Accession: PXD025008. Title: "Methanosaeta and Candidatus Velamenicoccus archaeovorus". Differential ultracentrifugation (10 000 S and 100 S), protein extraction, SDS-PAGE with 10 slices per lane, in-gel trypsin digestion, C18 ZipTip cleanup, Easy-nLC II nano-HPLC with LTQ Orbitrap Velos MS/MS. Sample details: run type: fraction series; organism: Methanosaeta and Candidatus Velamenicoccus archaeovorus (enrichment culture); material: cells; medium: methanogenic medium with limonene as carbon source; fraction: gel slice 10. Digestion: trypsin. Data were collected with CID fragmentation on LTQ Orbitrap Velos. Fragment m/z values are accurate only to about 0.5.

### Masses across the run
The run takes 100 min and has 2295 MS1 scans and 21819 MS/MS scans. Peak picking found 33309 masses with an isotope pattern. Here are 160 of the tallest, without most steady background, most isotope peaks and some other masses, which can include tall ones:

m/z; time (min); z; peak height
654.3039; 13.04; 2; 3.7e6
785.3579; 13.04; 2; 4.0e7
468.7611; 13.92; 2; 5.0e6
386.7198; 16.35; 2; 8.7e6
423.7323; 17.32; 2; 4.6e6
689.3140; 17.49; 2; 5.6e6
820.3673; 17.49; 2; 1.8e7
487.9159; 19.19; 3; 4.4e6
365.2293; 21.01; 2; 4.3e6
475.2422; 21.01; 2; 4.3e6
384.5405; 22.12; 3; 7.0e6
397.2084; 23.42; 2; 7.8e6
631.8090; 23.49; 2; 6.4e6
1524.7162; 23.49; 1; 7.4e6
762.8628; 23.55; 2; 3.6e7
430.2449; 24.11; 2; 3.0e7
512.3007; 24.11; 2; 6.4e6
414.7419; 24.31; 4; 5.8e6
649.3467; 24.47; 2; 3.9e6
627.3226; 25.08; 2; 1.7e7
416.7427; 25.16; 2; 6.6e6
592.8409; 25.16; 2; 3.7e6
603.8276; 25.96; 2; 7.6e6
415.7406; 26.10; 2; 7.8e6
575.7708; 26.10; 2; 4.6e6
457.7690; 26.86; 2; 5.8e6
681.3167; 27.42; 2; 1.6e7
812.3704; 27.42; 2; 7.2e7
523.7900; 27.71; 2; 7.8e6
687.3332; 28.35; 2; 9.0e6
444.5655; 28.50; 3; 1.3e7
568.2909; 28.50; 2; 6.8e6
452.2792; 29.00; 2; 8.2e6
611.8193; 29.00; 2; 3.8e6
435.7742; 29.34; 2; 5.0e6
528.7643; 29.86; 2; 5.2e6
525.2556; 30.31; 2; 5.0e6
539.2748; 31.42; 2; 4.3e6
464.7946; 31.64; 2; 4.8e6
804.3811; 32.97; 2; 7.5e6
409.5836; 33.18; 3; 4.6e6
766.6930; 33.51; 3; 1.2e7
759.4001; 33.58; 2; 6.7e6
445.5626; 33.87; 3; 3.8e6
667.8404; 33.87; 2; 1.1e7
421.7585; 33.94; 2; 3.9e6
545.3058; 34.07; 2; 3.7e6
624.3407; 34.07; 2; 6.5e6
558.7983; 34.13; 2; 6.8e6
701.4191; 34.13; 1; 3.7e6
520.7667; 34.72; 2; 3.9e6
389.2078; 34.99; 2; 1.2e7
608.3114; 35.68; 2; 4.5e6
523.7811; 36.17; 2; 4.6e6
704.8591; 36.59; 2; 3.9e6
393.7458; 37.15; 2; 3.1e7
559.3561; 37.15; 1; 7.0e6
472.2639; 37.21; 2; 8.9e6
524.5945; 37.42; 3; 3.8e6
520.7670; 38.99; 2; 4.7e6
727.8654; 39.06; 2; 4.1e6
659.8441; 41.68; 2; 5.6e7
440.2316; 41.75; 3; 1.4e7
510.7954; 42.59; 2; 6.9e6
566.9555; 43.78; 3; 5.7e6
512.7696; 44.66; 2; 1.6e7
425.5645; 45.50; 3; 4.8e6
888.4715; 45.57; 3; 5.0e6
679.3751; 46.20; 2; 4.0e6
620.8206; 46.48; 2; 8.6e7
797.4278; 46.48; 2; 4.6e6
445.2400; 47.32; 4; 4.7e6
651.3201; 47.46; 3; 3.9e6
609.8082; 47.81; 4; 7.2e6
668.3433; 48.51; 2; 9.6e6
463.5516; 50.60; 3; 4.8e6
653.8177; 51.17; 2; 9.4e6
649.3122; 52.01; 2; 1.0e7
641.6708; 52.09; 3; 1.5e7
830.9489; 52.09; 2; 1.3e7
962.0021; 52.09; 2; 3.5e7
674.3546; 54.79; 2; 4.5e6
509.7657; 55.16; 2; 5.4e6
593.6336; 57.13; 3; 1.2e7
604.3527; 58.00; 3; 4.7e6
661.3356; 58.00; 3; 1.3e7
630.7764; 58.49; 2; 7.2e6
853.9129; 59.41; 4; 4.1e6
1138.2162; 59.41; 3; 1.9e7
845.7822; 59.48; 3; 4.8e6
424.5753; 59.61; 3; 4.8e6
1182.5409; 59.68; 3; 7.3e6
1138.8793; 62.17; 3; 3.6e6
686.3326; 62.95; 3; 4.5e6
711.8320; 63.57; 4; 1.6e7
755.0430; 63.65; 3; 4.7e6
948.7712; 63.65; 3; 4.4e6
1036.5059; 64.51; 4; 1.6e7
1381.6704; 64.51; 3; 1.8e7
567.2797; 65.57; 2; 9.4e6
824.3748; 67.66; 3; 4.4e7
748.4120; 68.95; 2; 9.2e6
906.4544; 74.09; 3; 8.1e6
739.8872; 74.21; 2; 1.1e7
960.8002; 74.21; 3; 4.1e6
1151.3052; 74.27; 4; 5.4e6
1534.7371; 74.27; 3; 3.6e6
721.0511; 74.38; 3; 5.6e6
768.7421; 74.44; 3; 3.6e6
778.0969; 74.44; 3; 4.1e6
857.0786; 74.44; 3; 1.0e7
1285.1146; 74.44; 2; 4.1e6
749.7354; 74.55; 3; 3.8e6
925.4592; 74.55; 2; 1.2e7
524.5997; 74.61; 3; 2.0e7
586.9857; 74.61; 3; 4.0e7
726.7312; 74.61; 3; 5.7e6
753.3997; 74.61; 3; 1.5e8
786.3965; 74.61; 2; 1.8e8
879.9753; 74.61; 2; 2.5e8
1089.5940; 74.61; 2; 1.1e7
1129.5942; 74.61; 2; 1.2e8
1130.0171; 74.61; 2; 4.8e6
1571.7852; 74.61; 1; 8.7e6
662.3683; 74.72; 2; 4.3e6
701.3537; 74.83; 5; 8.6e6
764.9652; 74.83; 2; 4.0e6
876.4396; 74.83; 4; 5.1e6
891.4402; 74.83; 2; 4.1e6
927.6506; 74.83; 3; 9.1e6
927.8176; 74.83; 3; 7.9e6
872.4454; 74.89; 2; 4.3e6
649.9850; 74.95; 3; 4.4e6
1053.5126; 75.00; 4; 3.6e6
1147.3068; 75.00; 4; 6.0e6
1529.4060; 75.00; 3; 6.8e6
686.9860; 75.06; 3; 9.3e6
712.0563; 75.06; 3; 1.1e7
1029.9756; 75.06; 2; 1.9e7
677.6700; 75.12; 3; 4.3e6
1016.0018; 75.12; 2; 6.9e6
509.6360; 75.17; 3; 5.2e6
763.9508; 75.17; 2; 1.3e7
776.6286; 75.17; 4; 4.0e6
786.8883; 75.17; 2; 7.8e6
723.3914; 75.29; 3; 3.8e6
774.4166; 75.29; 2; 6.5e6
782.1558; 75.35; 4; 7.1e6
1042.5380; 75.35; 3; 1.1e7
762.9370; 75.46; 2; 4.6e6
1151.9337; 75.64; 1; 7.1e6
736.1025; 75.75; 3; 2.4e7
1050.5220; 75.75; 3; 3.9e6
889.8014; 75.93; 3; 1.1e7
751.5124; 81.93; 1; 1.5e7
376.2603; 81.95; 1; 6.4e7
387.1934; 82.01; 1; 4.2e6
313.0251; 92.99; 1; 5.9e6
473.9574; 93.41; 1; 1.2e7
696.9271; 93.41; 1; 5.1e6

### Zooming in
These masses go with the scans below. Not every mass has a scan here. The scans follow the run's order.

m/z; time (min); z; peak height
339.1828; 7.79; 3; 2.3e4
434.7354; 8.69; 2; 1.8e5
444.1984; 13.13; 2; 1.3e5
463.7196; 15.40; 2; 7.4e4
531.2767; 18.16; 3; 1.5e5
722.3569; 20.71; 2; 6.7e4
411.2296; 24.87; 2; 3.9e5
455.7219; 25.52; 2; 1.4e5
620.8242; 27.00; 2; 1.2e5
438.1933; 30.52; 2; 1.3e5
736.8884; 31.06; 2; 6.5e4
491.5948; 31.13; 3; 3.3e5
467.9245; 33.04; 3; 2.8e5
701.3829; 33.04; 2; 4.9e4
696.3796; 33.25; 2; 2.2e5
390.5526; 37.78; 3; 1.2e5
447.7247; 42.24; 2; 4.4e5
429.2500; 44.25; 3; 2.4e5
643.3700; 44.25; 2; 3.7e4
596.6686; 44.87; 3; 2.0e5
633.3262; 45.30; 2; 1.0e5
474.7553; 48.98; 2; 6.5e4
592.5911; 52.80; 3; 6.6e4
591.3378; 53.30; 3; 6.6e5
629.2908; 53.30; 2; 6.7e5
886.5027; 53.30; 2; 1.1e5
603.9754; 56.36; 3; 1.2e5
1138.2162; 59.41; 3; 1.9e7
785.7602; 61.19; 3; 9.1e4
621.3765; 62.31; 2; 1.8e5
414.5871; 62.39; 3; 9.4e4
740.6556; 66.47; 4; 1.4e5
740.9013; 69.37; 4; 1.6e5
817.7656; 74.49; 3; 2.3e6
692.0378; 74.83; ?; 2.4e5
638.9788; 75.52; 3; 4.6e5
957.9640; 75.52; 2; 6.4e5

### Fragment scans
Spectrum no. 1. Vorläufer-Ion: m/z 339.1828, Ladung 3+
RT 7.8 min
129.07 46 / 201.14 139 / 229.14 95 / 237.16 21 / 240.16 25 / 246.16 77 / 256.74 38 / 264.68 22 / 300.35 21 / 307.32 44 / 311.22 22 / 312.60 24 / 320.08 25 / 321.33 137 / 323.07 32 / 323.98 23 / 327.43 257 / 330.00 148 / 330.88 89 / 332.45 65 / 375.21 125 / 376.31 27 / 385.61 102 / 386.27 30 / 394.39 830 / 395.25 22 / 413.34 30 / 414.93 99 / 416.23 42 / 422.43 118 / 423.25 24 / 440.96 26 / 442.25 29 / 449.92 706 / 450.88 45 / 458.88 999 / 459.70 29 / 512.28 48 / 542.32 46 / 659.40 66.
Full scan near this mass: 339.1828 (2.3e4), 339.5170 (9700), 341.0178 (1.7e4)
Interpreted peaks:
ion	m/z
y2	246.16
y3	375.21
y4	512.28
y4^2+	256.74
y5	659.40
y5^2+	330.00
y6^2+	394.39
y7^2+	458.88
b2	229.14
b6^2+	385.61
y7-H2O^2+	449.92
a2	201.14
b5^2+ or y5-H2O^2+	321.33
y3 13C	376.31
Top hit: VEKFHEAR (99%)

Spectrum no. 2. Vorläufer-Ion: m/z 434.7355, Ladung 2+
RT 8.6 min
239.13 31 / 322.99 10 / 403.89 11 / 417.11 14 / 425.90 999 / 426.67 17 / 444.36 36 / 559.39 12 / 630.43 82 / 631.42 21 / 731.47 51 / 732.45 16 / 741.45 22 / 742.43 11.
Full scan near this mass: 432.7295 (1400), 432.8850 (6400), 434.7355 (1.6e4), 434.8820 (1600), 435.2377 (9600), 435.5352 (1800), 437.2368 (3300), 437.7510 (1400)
Interpreted peaks:
ion	m/z
y4	444.36
y6	630.43
y7	731.47
b2	239.13
precursor-H2O^2+	425.90
y6 13C	631.42
y7 13C	732.45
Top hit: HTADVAVR (85%); HTALEAAR (10%)
Another sequence also explains some of the peaks.

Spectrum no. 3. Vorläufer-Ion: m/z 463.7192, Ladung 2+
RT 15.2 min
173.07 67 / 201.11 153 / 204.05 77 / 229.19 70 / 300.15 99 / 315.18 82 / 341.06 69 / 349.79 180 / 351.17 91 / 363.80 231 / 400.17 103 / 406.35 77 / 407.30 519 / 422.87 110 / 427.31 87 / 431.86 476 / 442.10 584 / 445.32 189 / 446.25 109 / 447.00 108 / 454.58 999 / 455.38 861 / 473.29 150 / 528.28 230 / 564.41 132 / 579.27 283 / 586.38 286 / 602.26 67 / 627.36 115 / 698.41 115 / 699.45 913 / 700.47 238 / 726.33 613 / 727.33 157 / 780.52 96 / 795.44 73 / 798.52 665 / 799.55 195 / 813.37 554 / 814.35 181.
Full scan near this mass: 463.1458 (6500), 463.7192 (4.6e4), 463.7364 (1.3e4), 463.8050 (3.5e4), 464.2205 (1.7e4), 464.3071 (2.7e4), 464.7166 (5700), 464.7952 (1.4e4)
Interpreted peaks:
ion	m/z
y2	204.05
y3	351.17
y5	579.27
y6	726.33
y6^2+	363.80
y7	813.37
y7^2+	407.30
b2	201.11
b7	780.52
y7-H2O	795.44
b4-H2O	445.32
a2	173.07
precursor-H2O^2+	454.58
y6 13C	727.33
y7 13C	814.35
Top hit: ISM(+15.99)DIM(+15.99)GK (99%)

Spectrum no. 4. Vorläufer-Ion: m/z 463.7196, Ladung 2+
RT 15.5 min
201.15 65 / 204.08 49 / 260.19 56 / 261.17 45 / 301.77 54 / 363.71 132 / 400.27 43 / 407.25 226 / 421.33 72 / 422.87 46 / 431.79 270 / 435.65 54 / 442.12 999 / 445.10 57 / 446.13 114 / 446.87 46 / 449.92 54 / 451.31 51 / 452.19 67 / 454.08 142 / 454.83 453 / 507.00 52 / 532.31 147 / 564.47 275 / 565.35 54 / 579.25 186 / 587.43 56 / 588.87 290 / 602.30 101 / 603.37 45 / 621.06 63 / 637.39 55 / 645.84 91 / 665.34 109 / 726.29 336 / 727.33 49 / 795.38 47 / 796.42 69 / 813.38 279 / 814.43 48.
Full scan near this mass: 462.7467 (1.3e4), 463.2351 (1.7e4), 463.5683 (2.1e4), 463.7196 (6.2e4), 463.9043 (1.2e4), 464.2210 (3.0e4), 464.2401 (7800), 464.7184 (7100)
The same precursor as scan 3 and at about the same time. The peaks in common include scan 3's b2, y2, y5, y6, y6^2+, y7 and y7^2+.
Interpreted peaks:
ion	m/z
y2	204.08
y5	579.25
y6	726.29
y6^2+	363.71
y7	813.38
y7^2+	407.25
b2	201.15
y7-H2O	795.38
y7-NH3	796.42
b4-H2O	445.10
precursor-H2O^2+	454.83
y6 13C	727.33
y7 13C	814.43
Top hit: ISM(+15.99)DIM(+15.99)GK (98%)

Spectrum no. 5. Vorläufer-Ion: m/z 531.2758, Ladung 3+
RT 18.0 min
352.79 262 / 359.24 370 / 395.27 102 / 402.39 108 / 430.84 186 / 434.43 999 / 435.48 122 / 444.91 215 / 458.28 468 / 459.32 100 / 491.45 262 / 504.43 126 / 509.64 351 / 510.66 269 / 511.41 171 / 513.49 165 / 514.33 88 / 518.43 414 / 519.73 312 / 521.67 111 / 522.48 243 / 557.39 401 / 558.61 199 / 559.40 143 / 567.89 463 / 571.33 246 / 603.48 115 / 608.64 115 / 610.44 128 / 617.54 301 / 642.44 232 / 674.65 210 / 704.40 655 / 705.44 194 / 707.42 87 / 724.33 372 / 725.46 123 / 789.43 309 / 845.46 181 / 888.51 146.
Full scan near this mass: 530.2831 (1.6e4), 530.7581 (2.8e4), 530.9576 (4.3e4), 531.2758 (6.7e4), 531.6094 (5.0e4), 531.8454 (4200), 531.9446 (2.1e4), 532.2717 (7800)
Interpreted peaks:
ion	m/z
y3	359.24
y4	458.28
y5	557.39
y6	704.40
y6^2+	352.79
y7^2+	402.39
b7	789.43
b7^2+	395.27
b8	888.51
b8^2+	444.91
b9^2+	518.43
b11^2+	617.54
b6-H2O	642.44
y6 13C	705.44
Top hit: KTQTSNEVM(+15.99)VVSPR (90%)

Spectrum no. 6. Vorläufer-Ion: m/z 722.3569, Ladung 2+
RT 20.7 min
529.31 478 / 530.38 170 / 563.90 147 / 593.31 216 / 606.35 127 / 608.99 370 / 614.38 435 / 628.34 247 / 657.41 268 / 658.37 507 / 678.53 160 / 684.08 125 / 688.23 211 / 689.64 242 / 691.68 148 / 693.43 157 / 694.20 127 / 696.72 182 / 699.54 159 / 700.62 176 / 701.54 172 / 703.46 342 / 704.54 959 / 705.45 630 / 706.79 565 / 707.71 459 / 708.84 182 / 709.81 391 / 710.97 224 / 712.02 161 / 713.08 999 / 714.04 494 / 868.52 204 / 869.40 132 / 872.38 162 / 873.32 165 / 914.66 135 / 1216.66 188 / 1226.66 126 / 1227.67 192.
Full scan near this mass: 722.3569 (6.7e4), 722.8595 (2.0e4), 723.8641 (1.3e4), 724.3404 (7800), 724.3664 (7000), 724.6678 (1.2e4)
Interpreted peaks:
ion	m/z
y4	529.31
y5	628.34
y7	872.38
y11	1216.66
y11^2+	608.99
precursor-H2O^2+	713.08
y4 13C	530.38
Top hit: NLSAGEEDVPERK (70%)

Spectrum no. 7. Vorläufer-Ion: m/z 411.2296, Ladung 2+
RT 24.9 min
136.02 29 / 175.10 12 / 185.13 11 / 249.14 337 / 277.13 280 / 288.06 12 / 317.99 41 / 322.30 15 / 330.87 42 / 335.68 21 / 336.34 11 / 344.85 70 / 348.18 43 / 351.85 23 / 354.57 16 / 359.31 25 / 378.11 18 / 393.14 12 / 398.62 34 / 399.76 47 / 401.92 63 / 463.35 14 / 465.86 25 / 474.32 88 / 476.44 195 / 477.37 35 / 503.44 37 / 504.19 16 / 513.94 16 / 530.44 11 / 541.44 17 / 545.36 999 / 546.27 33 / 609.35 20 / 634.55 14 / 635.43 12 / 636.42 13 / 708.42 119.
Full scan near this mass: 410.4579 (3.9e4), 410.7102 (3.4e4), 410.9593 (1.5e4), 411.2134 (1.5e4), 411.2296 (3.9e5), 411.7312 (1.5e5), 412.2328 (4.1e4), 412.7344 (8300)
Interpreted peaks:
ion	m/z
y5	545.36
y6	708.42
b2	277.13
a2	249.14
imm Y	136.02
y5 13C	546.27
Top hit: LYEAVAR (50%); EFTVGIR (5%)
Another sequence also explains some of the peaks.

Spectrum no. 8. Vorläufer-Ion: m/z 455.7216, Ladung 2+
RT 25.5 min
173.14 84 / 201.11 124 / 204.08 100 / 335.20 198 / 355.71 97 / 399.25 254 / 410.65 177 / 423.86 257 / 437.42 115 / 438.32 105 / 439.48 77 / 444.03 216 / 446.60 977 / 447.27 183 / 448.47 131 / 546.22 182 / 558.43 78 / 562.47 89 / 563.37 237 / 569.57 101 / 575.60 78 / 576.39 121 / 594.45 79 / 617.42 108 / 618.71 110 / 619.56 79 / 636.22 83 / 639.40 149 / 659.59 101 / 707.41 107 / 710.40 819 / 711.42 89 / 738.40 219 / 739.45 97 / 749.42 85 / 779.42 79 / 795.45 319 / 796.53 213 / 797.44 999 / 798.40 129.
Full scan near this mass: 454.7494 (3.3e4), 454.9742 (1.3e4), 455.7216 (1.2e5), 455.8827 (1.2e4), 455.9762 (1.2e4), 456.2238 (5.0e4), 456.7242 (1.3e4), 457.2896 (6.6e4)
Compared with scan 3, the neutral mass is about 16.00 Da lighter. Recurring here: scan 3's b2 and y2. Shifted by that mass, divided by the ion's charge: scan 3's y3 to 335.20, y5 to 563.37, y6 to 710.40, y6^2+ to 355.71, y7 to 797.44.
Interpreted peaks:
ion	m/z
y2	204.08
y3	335.20
y5	563.37
y6	710.40
y6^2+	355.71
y7	797.44
y7^2+	399.25
b2	201.11
b5	576.39
b6	707.41
y7-H2O	779.42
b5-H2O	558.43
a2	173.14
precursor-H2O^2+	446.60
y6 13C	711.42
y7 13C	798.40
Top hit: ISM(+15.99)DIMGK (99%)

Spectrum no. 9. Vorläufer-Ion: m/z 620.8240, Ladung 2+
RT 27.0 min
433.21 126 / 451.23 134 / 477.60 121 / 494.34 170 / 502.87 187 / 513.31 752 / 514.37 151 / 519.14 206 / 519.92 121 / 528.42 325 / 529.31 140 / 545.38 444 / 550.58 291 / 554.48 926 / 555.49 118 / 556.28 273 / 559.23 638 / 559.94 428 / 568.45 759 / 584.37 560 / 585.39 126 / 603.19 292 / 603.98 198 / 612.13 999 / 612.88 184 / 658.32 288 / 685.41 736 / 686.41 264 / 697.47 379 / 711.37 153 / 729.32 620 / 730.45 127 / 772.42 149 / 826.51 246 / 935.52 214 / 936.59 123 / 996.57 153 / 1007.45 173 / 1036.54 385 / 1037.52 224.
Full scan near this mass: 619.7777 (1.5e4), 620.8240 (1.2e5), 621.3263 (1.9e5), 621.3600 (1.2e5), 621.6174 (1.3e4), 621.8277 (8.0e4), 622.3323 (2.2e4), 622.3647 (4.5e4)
Interpreted peaks:
ion	m/z
y5	556.28
b7	685.41
b8	772.42
b9	935.52
b10	1036.54
y4-H2O	451.23
b11^2+ or b6-H2O	568.45
precursor-H2O^2+	612.13
b7 13C	686.41
b9 13C	936.59
b10 13C	1037.52
Top hit: LKETGGVSYTVS (99%)

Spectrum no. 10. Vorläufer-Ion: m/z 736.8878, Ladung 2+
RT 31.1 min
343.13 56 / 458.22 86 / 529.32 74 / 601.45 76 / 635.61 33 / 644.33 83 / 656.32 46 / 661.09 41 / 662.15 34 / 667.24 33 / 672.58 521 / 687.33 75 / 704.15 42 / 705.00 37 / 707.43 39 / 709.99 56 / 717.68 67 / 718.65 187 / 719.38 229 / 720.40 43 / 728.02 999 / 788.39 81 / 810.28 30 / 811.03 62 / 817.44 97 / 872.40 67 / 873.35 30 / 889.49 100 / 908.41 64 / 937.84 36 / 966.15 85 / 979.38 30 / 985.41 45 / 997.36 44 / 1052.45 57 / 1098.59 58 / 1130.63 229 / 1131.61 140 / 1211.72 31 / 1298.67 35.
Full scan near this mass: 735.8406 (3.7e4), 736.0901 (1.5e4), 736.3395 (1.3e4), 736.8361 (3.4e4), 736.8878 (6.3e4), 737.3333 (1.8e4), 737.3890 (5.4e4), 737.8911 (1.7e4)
Interpreted peaks:
ion	m/z
y5	601.45
y7	817.44
y10	1130.63
y11^2+	644.33
y12^2+	672.58
b3	343.13
b6	656.32
b8	872.40
b9	985.41
b10	1098.59
b11	1211.72
b12	1298.67
precursor-H2O^2+	728.02
b8 13C	873.35
y10 13C	1131.61
Top hit: EGRPSESEILISR (99%)

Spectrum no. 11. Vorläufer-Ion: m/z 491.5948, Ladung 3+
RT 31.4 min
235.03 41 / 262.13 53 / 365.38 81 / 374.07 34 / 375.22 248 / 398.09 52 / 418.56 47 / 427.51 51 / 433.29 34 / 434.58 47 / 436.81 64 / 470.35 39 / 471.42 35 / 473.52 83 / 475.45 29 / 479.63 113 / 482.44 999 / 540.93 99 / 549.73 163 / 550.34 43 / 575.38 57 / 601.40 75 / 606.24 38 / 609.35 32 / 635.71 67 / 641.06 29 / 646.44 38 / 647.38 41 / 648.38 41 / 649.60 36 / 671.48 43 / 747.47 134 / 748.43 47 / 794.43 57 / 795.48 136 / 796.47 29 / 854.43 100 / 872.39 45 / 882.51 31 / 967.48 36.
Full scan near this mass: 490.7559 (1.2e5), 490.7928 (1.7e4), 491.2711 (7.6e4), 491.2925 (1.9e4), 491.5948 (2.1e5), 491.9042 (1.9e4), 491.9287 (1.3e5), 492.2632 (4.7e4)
Interpreted peaks:
ion	m/z
y2	262.13
y3	375.22
y5	601.40
y8^2+	473.52
b8	872.39
b8^2+	436.81
b10^2+	549.73
b11^2+	606.24
y4-H2O	470.35
b8-H2O	854.43
b9-H2O	967.48
b10-H2O^2+	540.93
Top hit: EGRPSESEILISR (99%)

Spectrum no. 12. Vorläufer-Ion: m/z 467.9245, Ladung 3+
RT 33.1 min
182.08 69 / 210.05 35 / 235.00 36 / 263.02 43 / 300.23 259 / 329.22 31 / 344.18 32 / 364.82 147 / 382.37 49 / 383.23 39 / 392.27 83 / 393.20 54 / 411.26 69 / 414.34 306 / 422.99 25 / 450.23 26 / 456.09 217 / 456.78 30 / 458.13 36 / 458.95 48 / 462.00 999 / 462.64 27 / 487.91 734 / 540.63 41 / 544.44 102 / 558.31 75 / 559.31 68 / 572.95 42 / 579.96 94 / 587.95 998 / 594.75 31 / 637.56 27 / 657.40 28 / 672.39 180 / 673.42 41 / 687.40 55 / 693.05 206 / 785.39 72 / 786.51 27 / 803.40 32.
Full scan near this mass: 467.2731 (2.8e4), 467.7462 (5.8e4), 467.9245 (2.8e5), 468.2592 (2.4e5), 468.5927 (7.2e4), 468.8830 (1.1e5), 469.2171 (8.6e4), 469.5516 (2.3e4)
Interpreted peaks:
ion	m/z
y3	329.22
y5^2+	300.23
y6^2+	364.82
y7^2+	414.34
y8^2+	487.91
y9^2+	544.44
y10^2+	587.95
y10^3+	392.27
y11^2+	637.56
b7	803.40
b2-H2O	210.05
b4-NH3	411.26
b5-NH3	558.31
b7-H2O	785.39
precursor-H2O^3+	462.00
b7-H2O 13C	786.51
Top hit: QVSLFVENRPGR (99%)

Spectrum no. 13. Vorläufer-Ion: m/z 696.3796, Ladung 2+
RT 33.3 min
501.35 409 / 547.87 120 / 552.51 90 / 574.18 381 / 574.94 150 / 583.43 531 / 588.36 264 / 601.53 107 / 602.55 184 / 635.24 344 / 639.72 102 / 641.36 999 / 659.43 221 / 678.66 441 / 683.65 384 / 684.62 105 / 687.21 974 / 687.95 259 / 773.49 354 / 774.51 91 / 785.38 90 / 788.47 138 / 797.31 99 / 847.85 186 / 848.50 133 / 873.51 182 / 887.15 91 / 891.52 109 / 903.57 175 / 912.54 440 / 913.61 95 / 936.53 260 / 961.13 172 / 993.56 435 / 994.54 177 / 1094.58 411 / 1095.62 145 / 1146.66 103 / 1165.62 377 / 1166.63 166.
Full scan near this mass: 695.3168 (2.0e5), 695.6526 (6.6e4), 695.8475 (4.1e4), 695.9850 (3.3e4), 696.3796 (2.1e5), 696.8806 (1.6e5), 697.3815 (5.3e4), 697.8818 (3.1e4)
Interpreted peaks:
ion	m/z
y5	501.35
y7	659.43
y8	773.49
y9	936.53
y10	993.56
y11	1094.58
y11^2+	547.87
y12	1165.62
y12^2+	583.43
b9	891.52
b9-H2O	873.51
precursor-H2O^2+	687.21
y8 13C	774.51
y10 13C	994.54
y11 13C	1095.62
y12 13C	1166.63
Top hit: ILATGYNGTPSGIK (99%)

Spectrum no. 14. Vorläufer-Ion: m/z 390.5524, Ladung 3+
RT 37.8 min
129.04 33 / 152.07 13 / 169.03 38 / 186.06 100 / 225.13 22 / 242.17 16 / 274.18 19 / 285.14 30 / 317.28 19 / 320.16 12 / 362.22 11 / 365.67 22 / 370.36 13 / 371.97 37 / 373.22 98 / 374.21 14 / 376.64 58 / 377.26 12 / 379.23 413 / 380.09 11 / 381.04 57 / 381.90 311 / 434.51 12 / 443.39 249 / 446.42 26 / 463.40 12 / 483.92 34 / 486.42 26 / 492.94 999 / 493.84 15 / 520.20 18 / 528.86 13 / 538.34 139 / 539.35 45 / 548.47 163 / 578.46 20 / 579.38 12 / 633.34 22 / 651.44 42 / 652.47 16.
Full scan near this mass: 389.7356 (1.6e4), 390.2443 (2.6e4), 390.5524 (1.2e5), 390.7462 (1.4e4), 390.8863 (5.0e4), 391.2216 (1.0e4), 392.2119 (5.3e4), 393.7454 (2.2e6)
Interpreted peaks:
ion	m/z
y3	373.22
y4	486.42
y5	633.34
y7^2+	443.39
y8^2+	492.94
b2	186.06
b3	285.14
y8-H2O^2+	483.92
b2-NH3	169.03
y3 13C	374.21
Top hit: GQVDHFLVVR (99%)

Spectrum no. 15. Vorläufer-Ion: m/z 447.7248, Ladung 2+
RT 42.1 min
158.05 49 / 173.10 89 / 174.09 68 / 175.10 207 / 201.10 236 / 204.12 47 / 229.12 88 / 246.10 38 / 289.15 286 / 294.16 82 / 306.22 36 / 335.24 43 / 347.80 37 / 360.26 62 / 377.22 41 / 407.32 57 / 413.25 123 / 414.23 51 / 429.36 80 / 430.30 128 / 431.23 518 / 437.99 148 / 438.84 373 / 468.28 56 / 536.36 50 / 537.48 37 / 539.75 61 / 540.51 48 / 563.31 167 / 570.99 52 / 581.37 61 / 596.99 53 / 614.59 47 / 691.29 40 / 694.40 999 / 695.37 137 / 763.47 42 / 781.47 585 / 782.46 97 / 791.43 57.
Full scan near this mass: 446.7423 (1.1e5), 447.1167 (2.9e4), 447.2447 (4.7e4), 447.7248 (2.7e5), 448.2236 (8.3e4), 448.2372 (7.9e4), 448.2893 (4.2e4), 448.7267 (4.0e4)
Compared with scan 8, this peptide measures about 15.99 Da lighter. Recurring here: that scan's b2, y2, y3 and y5. Shifted by that mass, divided by the ion's charge: that scan's b6 to 691.29, y6 to 694.40, y6^2+ to 347.80, y7 to 781.47.
Interpreted peaks:
ion	m/z
y2	204.12
y3	335.24
y5	563.31
y6	694.40
y6^2+	347.80
y7	781.47
b2	201.10
b6	691.29
y4-NH3	431.23
y7-H2O	763.47
b4-H2O	429.36
a2	173.10
y4-H2O or b4-NH3	430.30
precursor-H2O^2+	438.84
y6 13C	695.37
y7 13C	782.46
Top hit: ISMDIMGK (95%)

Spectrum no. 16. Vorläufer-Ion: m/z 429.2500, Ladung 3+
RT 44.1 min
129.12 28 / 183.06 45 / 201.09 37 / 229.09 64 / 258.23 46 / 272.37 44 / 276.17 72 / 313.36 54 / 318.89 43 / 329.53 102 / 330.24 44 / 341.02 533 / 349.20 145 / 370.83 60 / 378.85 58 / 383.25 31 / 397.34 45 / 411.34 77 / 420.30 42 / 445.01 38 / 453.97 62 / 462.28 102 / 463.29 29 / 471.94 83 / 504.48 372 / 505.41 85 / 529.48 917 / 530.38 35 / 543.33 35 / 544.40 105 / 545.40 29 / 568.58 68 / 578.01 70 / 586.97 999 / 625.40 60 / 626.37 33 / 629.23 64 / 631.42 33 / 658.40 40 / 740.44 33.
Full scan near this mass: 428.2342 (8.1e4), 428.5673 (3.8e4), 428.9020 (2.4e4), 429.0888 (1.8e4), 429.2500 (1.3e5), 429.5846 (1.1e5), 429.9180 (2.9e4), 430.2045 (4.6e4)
Interpreted peaks:
ion	m/z
y5	544.40
y6^2+	329.53
y7^2+	378.85
y9^2+	471.94
y10^2+	529.48
y11^2+	586.97
b2	229.09
b6	629.23
a2	201.09
y5 13C	545.40
Top hit: LDDADVIGVIKK (99%)

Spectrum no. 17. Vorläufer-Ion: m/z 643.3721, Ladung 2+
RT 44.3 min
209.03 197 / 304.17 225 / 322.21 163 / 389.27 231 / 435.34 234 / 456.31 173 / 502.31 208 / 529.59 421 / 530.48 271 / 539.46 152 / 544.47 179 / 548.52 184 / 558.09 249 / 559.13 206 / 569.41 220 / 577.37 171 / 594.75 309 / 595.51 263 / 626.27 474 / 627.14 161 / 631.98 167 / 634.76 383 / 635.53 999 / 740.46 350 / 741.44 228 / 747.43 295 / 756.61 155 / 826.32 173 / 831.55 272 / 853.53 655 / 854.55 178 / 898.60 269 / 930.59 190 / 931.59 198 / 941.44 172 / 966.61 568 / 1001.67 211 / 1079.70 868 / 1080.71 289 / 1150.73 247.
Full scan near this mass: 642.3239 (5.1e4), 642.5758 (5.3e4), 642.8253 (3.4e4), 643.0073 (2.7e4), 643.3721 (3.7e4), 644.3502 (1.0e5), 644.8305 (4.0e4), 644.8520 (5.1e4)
Interpreted peaks:
ion	m/z
y5	544.47
y7	756.61
y10^2+	529.59
b9	898.60
a5	502.31
precursor-H2O^2+	634.76
Top hit: LDDADVIGVIKK (90%)

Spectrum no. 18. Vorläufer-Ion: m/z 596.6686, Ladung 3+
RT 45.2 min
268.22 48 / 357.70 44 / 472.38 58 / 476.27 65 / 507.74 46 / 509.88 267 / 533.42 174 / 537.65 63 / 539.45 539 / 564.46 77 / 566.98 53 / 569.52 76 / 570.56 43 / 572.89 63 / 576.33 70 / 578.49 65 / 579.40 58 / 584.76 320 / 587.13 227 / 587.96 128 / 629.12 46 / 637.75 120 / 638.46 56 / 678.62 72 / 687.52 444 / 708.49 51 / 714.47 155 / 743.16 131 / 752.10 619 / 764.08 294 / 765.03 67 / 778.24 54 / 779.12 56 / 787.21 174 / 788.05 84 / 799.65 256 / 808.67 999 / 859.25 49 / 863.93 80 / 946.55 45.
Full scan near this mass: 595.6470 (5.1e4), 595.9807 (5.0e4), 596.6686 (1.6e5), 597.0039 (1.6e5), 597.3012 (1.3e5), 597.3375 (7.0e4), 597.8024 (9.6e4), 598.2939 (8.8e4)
Interpreted peaks:
ion	m/z
y6	714.47
y6^2+	357.70
y8^2+	472.38
y9^2+	507.74
y10^2+	564.46
y11^2+	637.75
y12^2+	687.52
y13^2+	752.10
y14^2+	808.67
y14^3+	539.45
y15^2+	859.25
b9	946.55
y14-H2O^2+	799.65
y14-H2O^3+	533.42
b3-H2O	268.22
Top hit: ATLEVM(+15.99)LATKPTEVIR (99%)

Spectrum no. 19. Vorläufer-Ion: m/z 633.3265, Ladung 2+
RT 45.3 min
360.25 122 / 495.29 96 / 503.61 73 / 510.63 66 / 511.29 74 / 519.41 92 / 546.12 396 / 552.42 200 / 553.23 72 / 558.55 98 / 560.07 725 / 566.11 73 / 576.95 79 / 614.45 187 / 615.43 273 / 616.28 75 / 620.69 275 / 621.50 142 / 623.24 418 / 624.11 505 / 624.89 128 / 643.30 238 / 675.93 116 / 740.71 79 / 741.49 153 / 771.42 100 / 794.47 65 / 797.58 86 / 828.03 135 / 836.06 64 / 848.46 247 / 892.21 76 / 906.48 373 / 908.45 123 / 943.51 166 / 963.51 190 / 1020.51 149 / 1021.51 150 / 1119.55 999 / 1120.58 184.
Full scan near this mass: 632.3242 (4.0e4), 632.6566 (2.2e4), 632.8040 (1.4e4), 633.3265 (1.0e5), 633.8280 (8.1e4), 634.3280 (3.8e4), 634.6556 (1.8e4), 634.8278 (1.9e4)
Interpreted peaks:
ion	m/z
y4	360.25
y5	546.12
y6	643.30
y7	771.42
y8	908.45
y9	1021.51
y9^2+	511.29
y10^2+	576.95
b4	495.29
b5	623.24
b7	906.48
b8	963.51
b9	1020.51
b10	1119.55
precursor-H2O^2+	624.11
b10 13C	1120.58
Top hit: IMIHQPWGGVQ (99%)

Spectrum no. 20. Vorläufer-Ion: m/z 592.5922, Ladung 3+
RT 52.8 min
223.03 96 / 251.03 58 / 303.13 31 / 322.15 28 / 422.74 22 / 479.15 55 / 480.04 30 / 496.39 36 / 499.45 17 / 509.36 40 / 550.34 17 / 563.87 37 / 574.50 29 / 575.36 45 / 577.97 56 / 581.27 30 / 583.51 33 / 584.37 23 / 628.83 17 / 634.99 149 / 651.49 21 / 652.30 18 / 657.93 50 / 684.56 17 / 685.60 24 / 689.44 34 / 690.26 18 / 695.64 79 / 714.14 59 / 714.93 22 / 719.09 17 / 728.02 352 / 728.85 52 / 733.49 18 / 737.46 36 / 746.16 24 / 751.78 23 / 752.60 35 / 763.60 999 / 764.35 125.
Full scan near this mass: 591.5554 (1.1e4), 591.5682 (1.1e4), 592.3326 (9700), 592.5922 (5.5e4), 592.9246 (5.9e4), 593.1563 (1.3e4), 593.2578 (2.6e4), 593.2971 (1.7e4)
Interpreted peaks:
ion	m/z
y2	303.13
y7^2+	422.74
y8^2+	496.39
y9^2+	577.97
y10^2+	634.99
y11^2+	728.02
y12^2+	763.60
b2	251.03
b3	322.15
b12^2+	737.46
a2	223.03
Top hit: SYAWNYFSMHADQR (99%)

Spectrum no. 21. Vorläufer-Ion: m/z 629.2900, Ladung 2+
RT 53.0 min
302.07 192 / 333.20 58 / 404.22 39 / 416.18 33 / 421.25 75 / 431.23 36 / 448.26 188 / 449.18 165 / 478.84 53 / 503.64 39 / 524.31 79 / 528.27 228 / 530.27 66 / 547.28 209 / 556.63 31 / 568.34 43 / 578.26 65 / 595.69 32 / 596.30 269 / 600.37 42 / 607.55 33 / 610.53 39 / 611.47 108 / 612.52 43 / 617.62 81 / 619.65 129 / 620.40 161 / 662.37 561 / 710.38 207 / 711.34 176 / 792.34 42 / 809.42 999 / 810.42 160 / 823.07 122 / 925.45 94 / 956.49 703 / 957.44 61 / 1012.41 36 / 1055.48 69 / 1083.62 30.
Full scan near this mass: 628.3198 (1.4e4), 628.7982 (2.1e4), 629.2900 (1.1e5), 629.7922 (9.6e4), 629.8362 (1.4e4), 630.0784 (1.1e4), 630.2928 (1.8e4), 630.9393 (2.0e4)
Interpreted peaks: none
Top hit: unidentified

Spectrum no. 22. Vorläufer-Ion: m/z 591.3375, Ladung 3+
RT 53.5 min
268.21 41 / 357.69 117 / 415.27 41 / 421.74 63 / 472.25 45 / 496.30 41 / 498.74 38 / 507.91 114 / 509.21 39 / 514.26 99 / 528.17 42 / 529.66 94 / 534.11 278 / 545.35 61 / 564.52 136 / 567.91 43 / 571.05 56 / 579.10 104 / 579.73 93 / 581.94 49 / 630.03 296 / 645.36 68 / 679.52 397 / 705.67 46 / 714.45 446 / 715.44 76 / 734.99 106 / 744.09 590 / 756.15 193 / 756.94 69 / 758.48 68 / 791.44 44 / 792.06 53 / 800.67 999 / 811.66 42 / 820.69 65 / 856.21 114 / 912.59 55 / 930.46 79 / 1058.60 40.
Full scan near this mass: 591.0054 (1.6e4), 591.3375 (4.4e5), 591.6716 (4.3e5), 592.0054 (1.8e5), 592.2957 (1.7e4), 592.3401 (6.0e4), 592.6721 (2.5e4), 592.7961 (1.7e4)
Relative to scan 18, this peptide measures about 15.99 Da lighter. The peaks in common include that scan's y6, y6^2+, y8^2+, y9^2+ and y10^2+. Shifted by that mass, divided by the ion's charge: scan 18's b9 to 930.46, y11^2+ to 630.03, y12^2+ to 679.52, y13^2+ to 744.09, y14^2+ to 800.67.
Interpreted peaks:
ion	m/z
y6	714.45
y6^2+	357.69
y7^2+	421.74
y8^2+	472.25
y9^2+	507.91
y10^2+	564.52
y11^2+	630.03
y12^2+	679.52
y13^2+	744.09
y14^2+	800.67
y14^3+	534.11
b4	415.27
b5	514.26
b6	645.36
b7	758.48
b9	930.46
b10	1058.60
b10^2+	529.66
y13-H2O^2+	734.99
b3-H2O	268.21
b9-H2O	912.59
y6 13C	715.44
Top hit: ATLEVMLATKPTEVIR (99%)

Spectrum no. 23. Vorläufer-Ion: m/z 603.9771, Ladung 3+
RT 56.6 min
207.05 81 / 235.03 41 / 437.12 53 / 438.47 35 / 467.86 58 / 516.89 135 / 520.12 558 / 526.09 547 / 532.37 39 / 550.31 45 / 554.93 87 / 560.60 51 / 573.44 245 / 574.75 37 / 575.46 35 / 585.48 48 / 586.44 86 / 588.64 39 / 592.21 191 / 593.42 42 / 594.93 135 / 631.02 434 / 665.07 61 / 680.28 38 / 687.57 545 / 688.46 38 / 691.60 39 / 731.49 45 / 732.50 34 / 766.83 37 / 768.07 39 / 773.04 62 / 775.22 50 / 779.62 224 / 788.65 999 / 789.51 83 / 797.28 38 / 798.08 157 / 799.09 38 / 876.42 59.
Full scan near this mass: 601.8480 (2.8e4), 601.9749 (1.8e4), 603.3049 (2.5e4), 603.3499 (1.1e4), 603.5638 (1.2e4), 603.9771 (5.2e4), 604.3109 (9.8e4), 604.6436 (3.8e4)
Interpreted peaks: none
Top hit: no peptide assigned

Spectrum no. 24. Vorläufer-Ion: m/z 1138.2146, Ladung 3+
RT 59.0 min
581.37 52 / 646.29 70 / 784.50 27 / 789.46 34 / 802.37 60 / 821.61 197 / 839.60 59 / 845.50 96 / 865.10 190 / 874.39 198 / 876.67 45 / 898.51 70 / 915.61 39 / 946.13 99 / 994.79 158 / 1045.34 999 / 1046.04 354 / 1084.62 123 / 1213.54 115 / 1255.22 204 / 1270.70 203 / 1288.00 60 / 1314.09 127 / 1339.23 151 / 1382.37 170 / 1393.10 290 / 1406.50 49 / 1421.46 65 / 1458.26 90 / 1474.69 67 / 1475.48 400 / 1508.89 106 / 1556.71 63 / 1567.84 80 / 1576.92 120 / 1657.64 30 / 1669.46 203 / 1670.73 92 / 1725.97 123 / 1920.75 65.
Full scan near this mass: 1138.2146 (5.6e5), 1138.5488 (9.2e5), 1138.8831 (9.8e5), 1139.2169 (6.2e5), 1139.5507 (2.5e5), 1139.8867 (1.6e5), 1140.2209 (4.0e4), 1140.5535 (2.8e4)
Interpreted peaks: none
Top hit: no confident match

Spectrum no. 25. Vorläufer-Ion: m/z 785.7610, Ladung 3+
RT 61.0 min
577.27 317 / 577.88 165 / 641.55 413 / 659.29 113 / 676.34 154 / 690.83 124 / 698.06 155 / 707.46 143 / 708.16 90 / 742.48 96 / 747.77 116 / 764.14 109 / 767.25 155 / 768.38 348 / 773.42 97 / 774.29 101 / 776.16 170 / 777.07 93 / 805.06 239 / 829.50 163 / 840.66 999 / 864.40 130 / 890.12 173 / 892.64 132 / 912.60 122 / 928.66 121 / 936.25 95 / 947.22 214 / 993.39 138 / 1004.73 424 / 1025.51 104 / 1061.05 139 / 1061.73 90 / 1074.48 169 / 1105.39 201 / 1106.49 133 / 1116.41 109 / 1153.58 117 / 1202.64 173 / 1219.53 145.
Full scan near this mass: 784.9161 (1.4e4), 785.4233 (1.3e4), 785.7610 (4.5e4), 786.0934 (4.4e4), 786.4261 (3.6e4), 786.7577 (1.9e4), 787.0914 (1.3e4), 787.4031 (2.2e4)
Interpreted peaks: none
Top hit: no reliable match

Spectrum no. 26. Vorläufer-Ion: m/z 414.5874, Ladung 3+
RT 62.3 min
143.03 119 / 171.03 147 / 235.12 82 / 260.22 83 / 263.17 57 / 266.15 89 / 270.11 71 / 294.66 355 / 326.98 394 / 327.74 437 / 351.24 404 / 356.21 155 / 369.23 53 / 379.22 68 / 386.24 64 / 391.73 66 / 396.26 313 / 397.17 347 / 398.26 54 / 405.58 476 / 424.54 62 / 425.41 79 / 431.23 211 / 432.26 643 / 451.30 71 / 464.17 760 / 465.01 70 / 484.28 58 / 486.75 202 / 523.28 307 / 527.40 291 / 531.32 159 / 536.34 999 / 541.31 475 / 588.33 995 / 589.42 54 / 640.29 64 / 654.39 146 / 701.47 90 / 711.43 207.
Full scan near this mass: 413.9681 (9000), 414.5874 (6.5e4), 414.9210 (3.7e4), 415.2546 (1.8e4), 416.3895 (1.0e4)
Interpreted peaks:
ion	m/z
y2	260.22
y4	432.26
y5	531.32
y5^2+	266.15
y6	588.33
y6^2+	294.66
y7	701.47
y7^2+	351.24
y9^2+	451.30
y10^2+	486.75
y11^2+	536.34
b2	171.03
b3	270.11
b6	541.31
b7	654.39
b7^2+	327.74
b8	711.43
b8^2+	356.21
b9^2+	405.58
y8-H2O^2+	391.73
y11-H2O^2+	527.40
b10-H2O^2+	425.41
a2	143.03
y6 13C	589.42
Top hit: GIVATVLGVGDIK (99%)

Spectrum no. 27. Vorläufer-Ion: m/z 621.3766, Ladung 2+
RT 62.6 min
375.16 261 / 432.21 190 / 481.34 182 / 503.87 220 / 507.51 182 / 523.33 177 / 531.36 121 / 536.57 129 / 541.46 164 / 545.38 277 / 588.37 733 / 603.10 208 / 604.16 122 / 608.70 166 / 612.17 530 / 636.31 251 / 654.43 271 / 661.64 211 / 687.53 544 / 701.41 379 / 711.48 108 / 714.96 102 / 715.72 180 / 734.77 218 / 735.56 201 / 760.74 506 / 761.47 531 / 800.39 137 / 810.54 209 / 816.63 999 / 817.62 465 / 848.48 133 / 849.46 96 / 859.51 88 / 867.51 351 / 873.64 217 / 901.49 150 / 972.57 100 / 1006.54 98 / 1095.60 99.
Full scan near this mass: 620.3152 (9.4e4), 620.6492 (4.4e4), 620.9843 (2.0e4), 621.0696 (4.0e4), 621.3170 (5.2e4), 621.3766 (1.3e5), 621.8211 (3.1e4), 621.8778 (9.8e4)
The same neutral mass as scan 26, at another charge and at about the same time. Recurring here: scan 26's b6, b7, b8, y4, y5, y6, y7 and y11^2+.
Interpreted peaks:
ion	m/z
y3	375.16
y4	432.21
y5	531.36
y6	588.37
y7	701.41
y8	800.39
y9	901.49
y10	972.57
y11^2+	536.57
b6	541.46
b7	654.43
b8	711.48
b9	810.54
b10	867.51
b12	1095.60
b6-H2O	523.33
b7-H2O	636.31
precursor-H2O^2+	612.17
Top hit: GIVATVLGVGDIK (99%)

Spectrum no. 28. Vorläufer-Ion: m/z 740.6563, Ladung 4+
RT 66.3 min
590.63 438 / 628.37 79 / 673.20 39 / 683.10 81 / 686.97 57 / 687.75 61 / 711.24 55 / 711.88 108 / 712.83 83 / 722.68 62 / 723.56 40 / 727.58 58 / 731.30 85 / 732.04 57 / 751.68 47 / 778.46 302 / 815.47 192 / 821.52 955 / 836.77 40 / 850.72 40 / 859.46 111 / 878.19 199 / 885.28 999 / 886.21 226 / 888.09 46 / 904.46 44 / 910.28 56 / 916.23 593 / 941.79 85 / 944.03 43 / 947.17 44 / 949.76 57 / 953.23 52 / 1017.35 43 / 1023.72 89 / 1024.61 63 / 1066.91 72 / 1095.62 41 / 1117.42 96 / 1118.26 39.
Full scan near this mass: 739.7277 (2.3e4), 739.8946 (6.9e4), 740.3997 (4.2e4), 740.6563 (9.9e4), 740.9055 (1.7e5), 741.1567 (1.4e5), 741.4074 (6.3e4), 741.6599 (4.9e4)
Interpreted peaks:
ion	m/z
y13^2+	751.68
y15^2+	836.77
y16^2+	885.28
y16^3+	590.63
y17^2+	941.79
y20^2+	1117.42
y21^3+	778.46
y22^3+	821.52
y24^3+	878.19
y25^3+	916.23
b6	628.37
b7	727.58
Top hit: LTNGIEVTSYIPGIGHNLQEHSVVLIR (90%)

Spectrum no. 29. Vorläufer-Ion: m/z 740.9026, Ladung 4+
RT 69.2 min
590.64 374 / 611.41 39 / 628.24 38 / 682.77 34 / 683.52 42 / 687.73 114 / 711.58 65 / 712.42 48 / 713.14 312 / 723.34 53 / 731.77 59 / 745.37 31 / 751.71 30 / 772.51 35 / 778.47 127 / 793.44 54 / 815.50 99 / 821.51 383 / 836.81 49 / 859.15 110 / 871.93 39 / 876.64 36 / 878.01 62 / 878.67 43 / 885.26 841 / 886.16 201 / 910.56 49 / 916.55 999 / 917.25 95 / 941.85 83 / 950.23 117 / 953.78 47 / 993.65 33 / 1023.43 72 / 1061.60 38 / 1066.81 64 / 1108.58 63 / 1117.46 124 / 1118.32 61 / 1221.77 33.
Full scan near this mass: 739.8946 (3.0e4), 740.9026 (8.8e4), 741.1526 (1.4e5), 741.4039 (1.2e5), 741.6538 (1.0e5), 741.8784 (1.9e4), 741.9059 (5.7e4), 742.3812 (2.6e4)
Interpreted peaks:
ion	m/z
y16^2+	885.26
y16^3+	590.64
y17^2+	941.85
y20^2+	1117.46
y21^3+	778.47
y23^3+	859.15
y25^3+	916.55
y26^3+	950.23
b6	628.24
y22^3+ or b23^3+	821.51
Top hit: LTNGIEVTSYIPGIGHN(+0.98)LQEHSVVLIR (25%); LTNGIEVTSYIPGIGHNLQ(+0.98)EHSVVLIR (10%)
The fragments leave the site open.

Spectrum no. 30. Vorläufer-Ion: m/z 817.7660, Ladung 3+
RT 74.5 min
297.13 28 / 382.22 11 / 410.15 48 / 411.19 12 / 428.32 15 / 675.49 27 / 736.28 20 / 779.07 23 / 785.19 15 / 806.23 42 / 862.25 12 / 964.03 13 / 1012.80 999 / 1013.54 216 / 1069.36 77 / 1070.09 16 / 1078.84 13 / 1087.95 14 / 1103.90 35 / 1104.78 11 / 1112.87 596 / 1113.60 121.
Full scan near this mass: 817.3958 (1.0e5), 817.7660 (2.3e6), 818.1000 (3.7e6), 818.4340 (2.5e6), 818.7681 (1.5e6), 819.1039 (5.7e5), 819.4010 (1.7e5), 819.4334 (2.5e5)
Interpreted peaks:
ion	m/z
y18^2+	1012.80
y18^3+	675.49
y19^2+	1069.36
y20^2+	1112.87
b4	428.32
y10-H2O	1113.60
b3-H2O	297.13
Top hit: VQSIPGFYGEELIEGVVIKDMK (90%)

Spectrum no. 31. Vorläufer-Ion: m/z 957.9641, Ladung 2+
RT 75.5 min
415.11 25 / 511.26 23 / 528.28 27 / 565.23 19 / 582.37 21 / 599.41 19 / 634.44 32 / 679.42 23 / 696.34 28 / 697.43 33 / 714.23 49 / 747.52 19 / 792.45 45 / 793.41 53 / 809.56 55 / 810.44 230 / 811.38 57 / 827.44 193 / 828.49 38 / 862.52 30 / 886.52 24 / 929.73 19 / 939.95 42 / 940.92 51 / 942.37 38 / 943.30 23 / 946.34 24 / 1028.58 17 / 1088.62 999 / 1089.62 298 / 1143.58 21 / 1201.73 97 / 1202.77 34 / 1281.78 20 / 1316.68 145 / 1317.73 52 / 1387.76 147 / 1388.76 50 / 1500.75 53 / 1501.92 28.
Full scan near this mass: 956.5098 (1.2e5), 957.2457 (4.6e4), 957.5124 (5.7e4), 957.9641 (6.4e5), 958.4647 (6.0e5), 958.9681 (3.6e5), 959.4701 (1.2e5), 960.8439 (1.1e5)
Interpreted peaks:
ion	m/z
y5	634.44
y6	747.52
y7	862.52
y9	1088.62
y10	1201.73
y11	1316.68
y12	1387.76
y13	1500.75
b4	415.11
b5	528.28
b6	599.41
b7	714.23
b8	827.44
b12	1281.78
b5-NH3	511.26
b6-NH3	582.37
b7-H2O	696.34
b7-NH3	697.43
b8-H2O	809.56
b8-NH3	810.44
b8-NH3 13C	811.38
b8 13C	828.49
y9 13C	1089.62
y10 13C	1202.77
y11 13C	1317.73
y12 13C	1388.76
y13 13C	1501.92
Top hit: DNNALADIPEDLTNLMR (99%)

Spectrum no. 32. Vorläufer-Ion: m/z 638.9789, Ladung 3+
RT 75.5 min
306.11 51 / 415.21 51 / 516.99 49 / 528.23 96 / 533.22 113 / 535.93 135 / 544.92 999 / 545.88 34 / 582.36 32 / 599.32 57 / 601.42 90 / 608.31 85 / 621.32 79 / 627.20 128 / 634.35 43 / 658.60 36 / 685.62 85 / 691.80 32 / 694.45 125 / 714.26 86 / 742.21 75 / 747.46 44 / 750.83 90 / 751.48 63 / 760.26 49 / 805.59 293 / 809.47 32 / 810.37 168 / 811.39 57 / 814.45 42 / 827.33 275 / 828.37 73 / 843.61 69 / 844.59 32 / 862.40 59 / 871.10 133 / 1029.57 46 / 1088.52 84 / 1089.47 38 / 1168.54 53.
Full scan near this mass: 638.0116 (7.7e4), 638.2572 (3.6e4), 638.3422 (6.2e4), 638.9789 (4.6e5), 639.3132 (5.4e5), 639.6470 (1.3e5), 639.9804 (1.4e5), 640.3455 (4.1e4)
Same neutral mass as scan 31, in a different charge state and at about the same time. Shared peaks include that scan's b5, b6, b7, b8, y5, y6, y7 and y9.
Interpreted peaks:
ion	m/z
y2	306.11
y4	533.22
y5	634.35
y6	747.46
y7	862.40
y9	1088.52
y9^2+	544.92
y10^2+	601.42
y12^2+	694.45
y13^2+	750.83
y15^2+	843.61
b4	415.21
b5	528.23
b6	599.32
b7	714.26
b8	827.33
b11	1168.54
b13^2+	691.80
b15^2+	805.59
b16^2+	871.10
y9-H2O^2+	535.93
b8-NH3	810.37
b8-NH3 13C	811.39
b8 13C	828.37
y9 13C	1089.47
Top hit: DNNALADIPEDLTNLMR (99%)

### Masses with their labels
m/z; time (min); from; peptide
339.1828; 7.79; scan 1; VEKFHEAR
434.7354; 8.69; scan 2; HTADVAVR
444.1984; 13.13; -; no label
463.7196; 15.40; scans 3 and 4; ISM(+15.99)DIM(+15.99)GK
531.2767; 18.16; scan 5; KTQTSNEVM(+15.99)VVSPR
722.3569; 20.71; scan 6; NLSAGEEDVPERK (uncertain)
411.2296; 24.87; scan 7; LYEAVAR (uncertain)
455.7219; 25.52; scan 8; ISM(+15.99)DIMGK
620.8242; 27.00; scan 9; LKETGGVSYTVS
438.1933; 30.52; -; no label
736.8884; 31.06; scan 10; EGRPSESEILISR
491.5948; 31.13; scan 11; EGRPSESEILISR
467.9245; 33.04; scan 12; QVSLFVENRPGR
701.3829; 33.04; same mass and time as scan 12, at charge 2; QVSLFVENRPGR
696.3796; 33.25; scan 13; ILATGYNGTPSGIK
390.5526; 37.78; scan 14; GQVDHFLVVR
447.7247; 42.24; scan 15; ISMDIMGK
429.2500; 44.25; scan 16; LDDADVIGVIKK
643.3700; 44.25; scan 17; LDDADVIGVIKK
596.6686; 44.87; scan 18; ATLEVM(+15.99)LATKPTEVIR
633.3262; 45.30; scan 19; IMIHQPWGGVQ
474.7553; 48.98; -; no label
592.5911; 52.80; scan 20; SYAWNYFSMHADQR
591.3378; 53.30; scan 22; ATLEVMLATKPTEVIR
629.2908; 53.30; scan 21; no label
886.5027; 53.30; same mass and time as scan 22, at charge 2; ATLEVMLATKPTEVIR
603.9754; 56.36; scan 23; no label
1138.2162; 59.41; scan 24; no label
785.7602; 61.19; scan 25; no label
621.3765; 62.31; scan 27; GIVATVLGVGDIK
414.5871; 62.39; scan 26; GIVATVLGVGDIK
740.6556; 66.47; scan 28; LTNGIEVTSYIPGIGHNLQEHSVVLIR
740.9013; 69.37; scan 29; LTNGIEVTSYIPGIGHN(+0.98)LQEHSVVLIR (only a guess)
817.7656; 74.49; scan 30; VQSIPGFYGEELIEGVVIKDMK
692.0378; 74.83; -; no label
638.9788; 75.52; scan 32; DNNALADIPEDLTNLMR
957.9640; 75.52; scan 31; DNNALADIPEDLTNLMR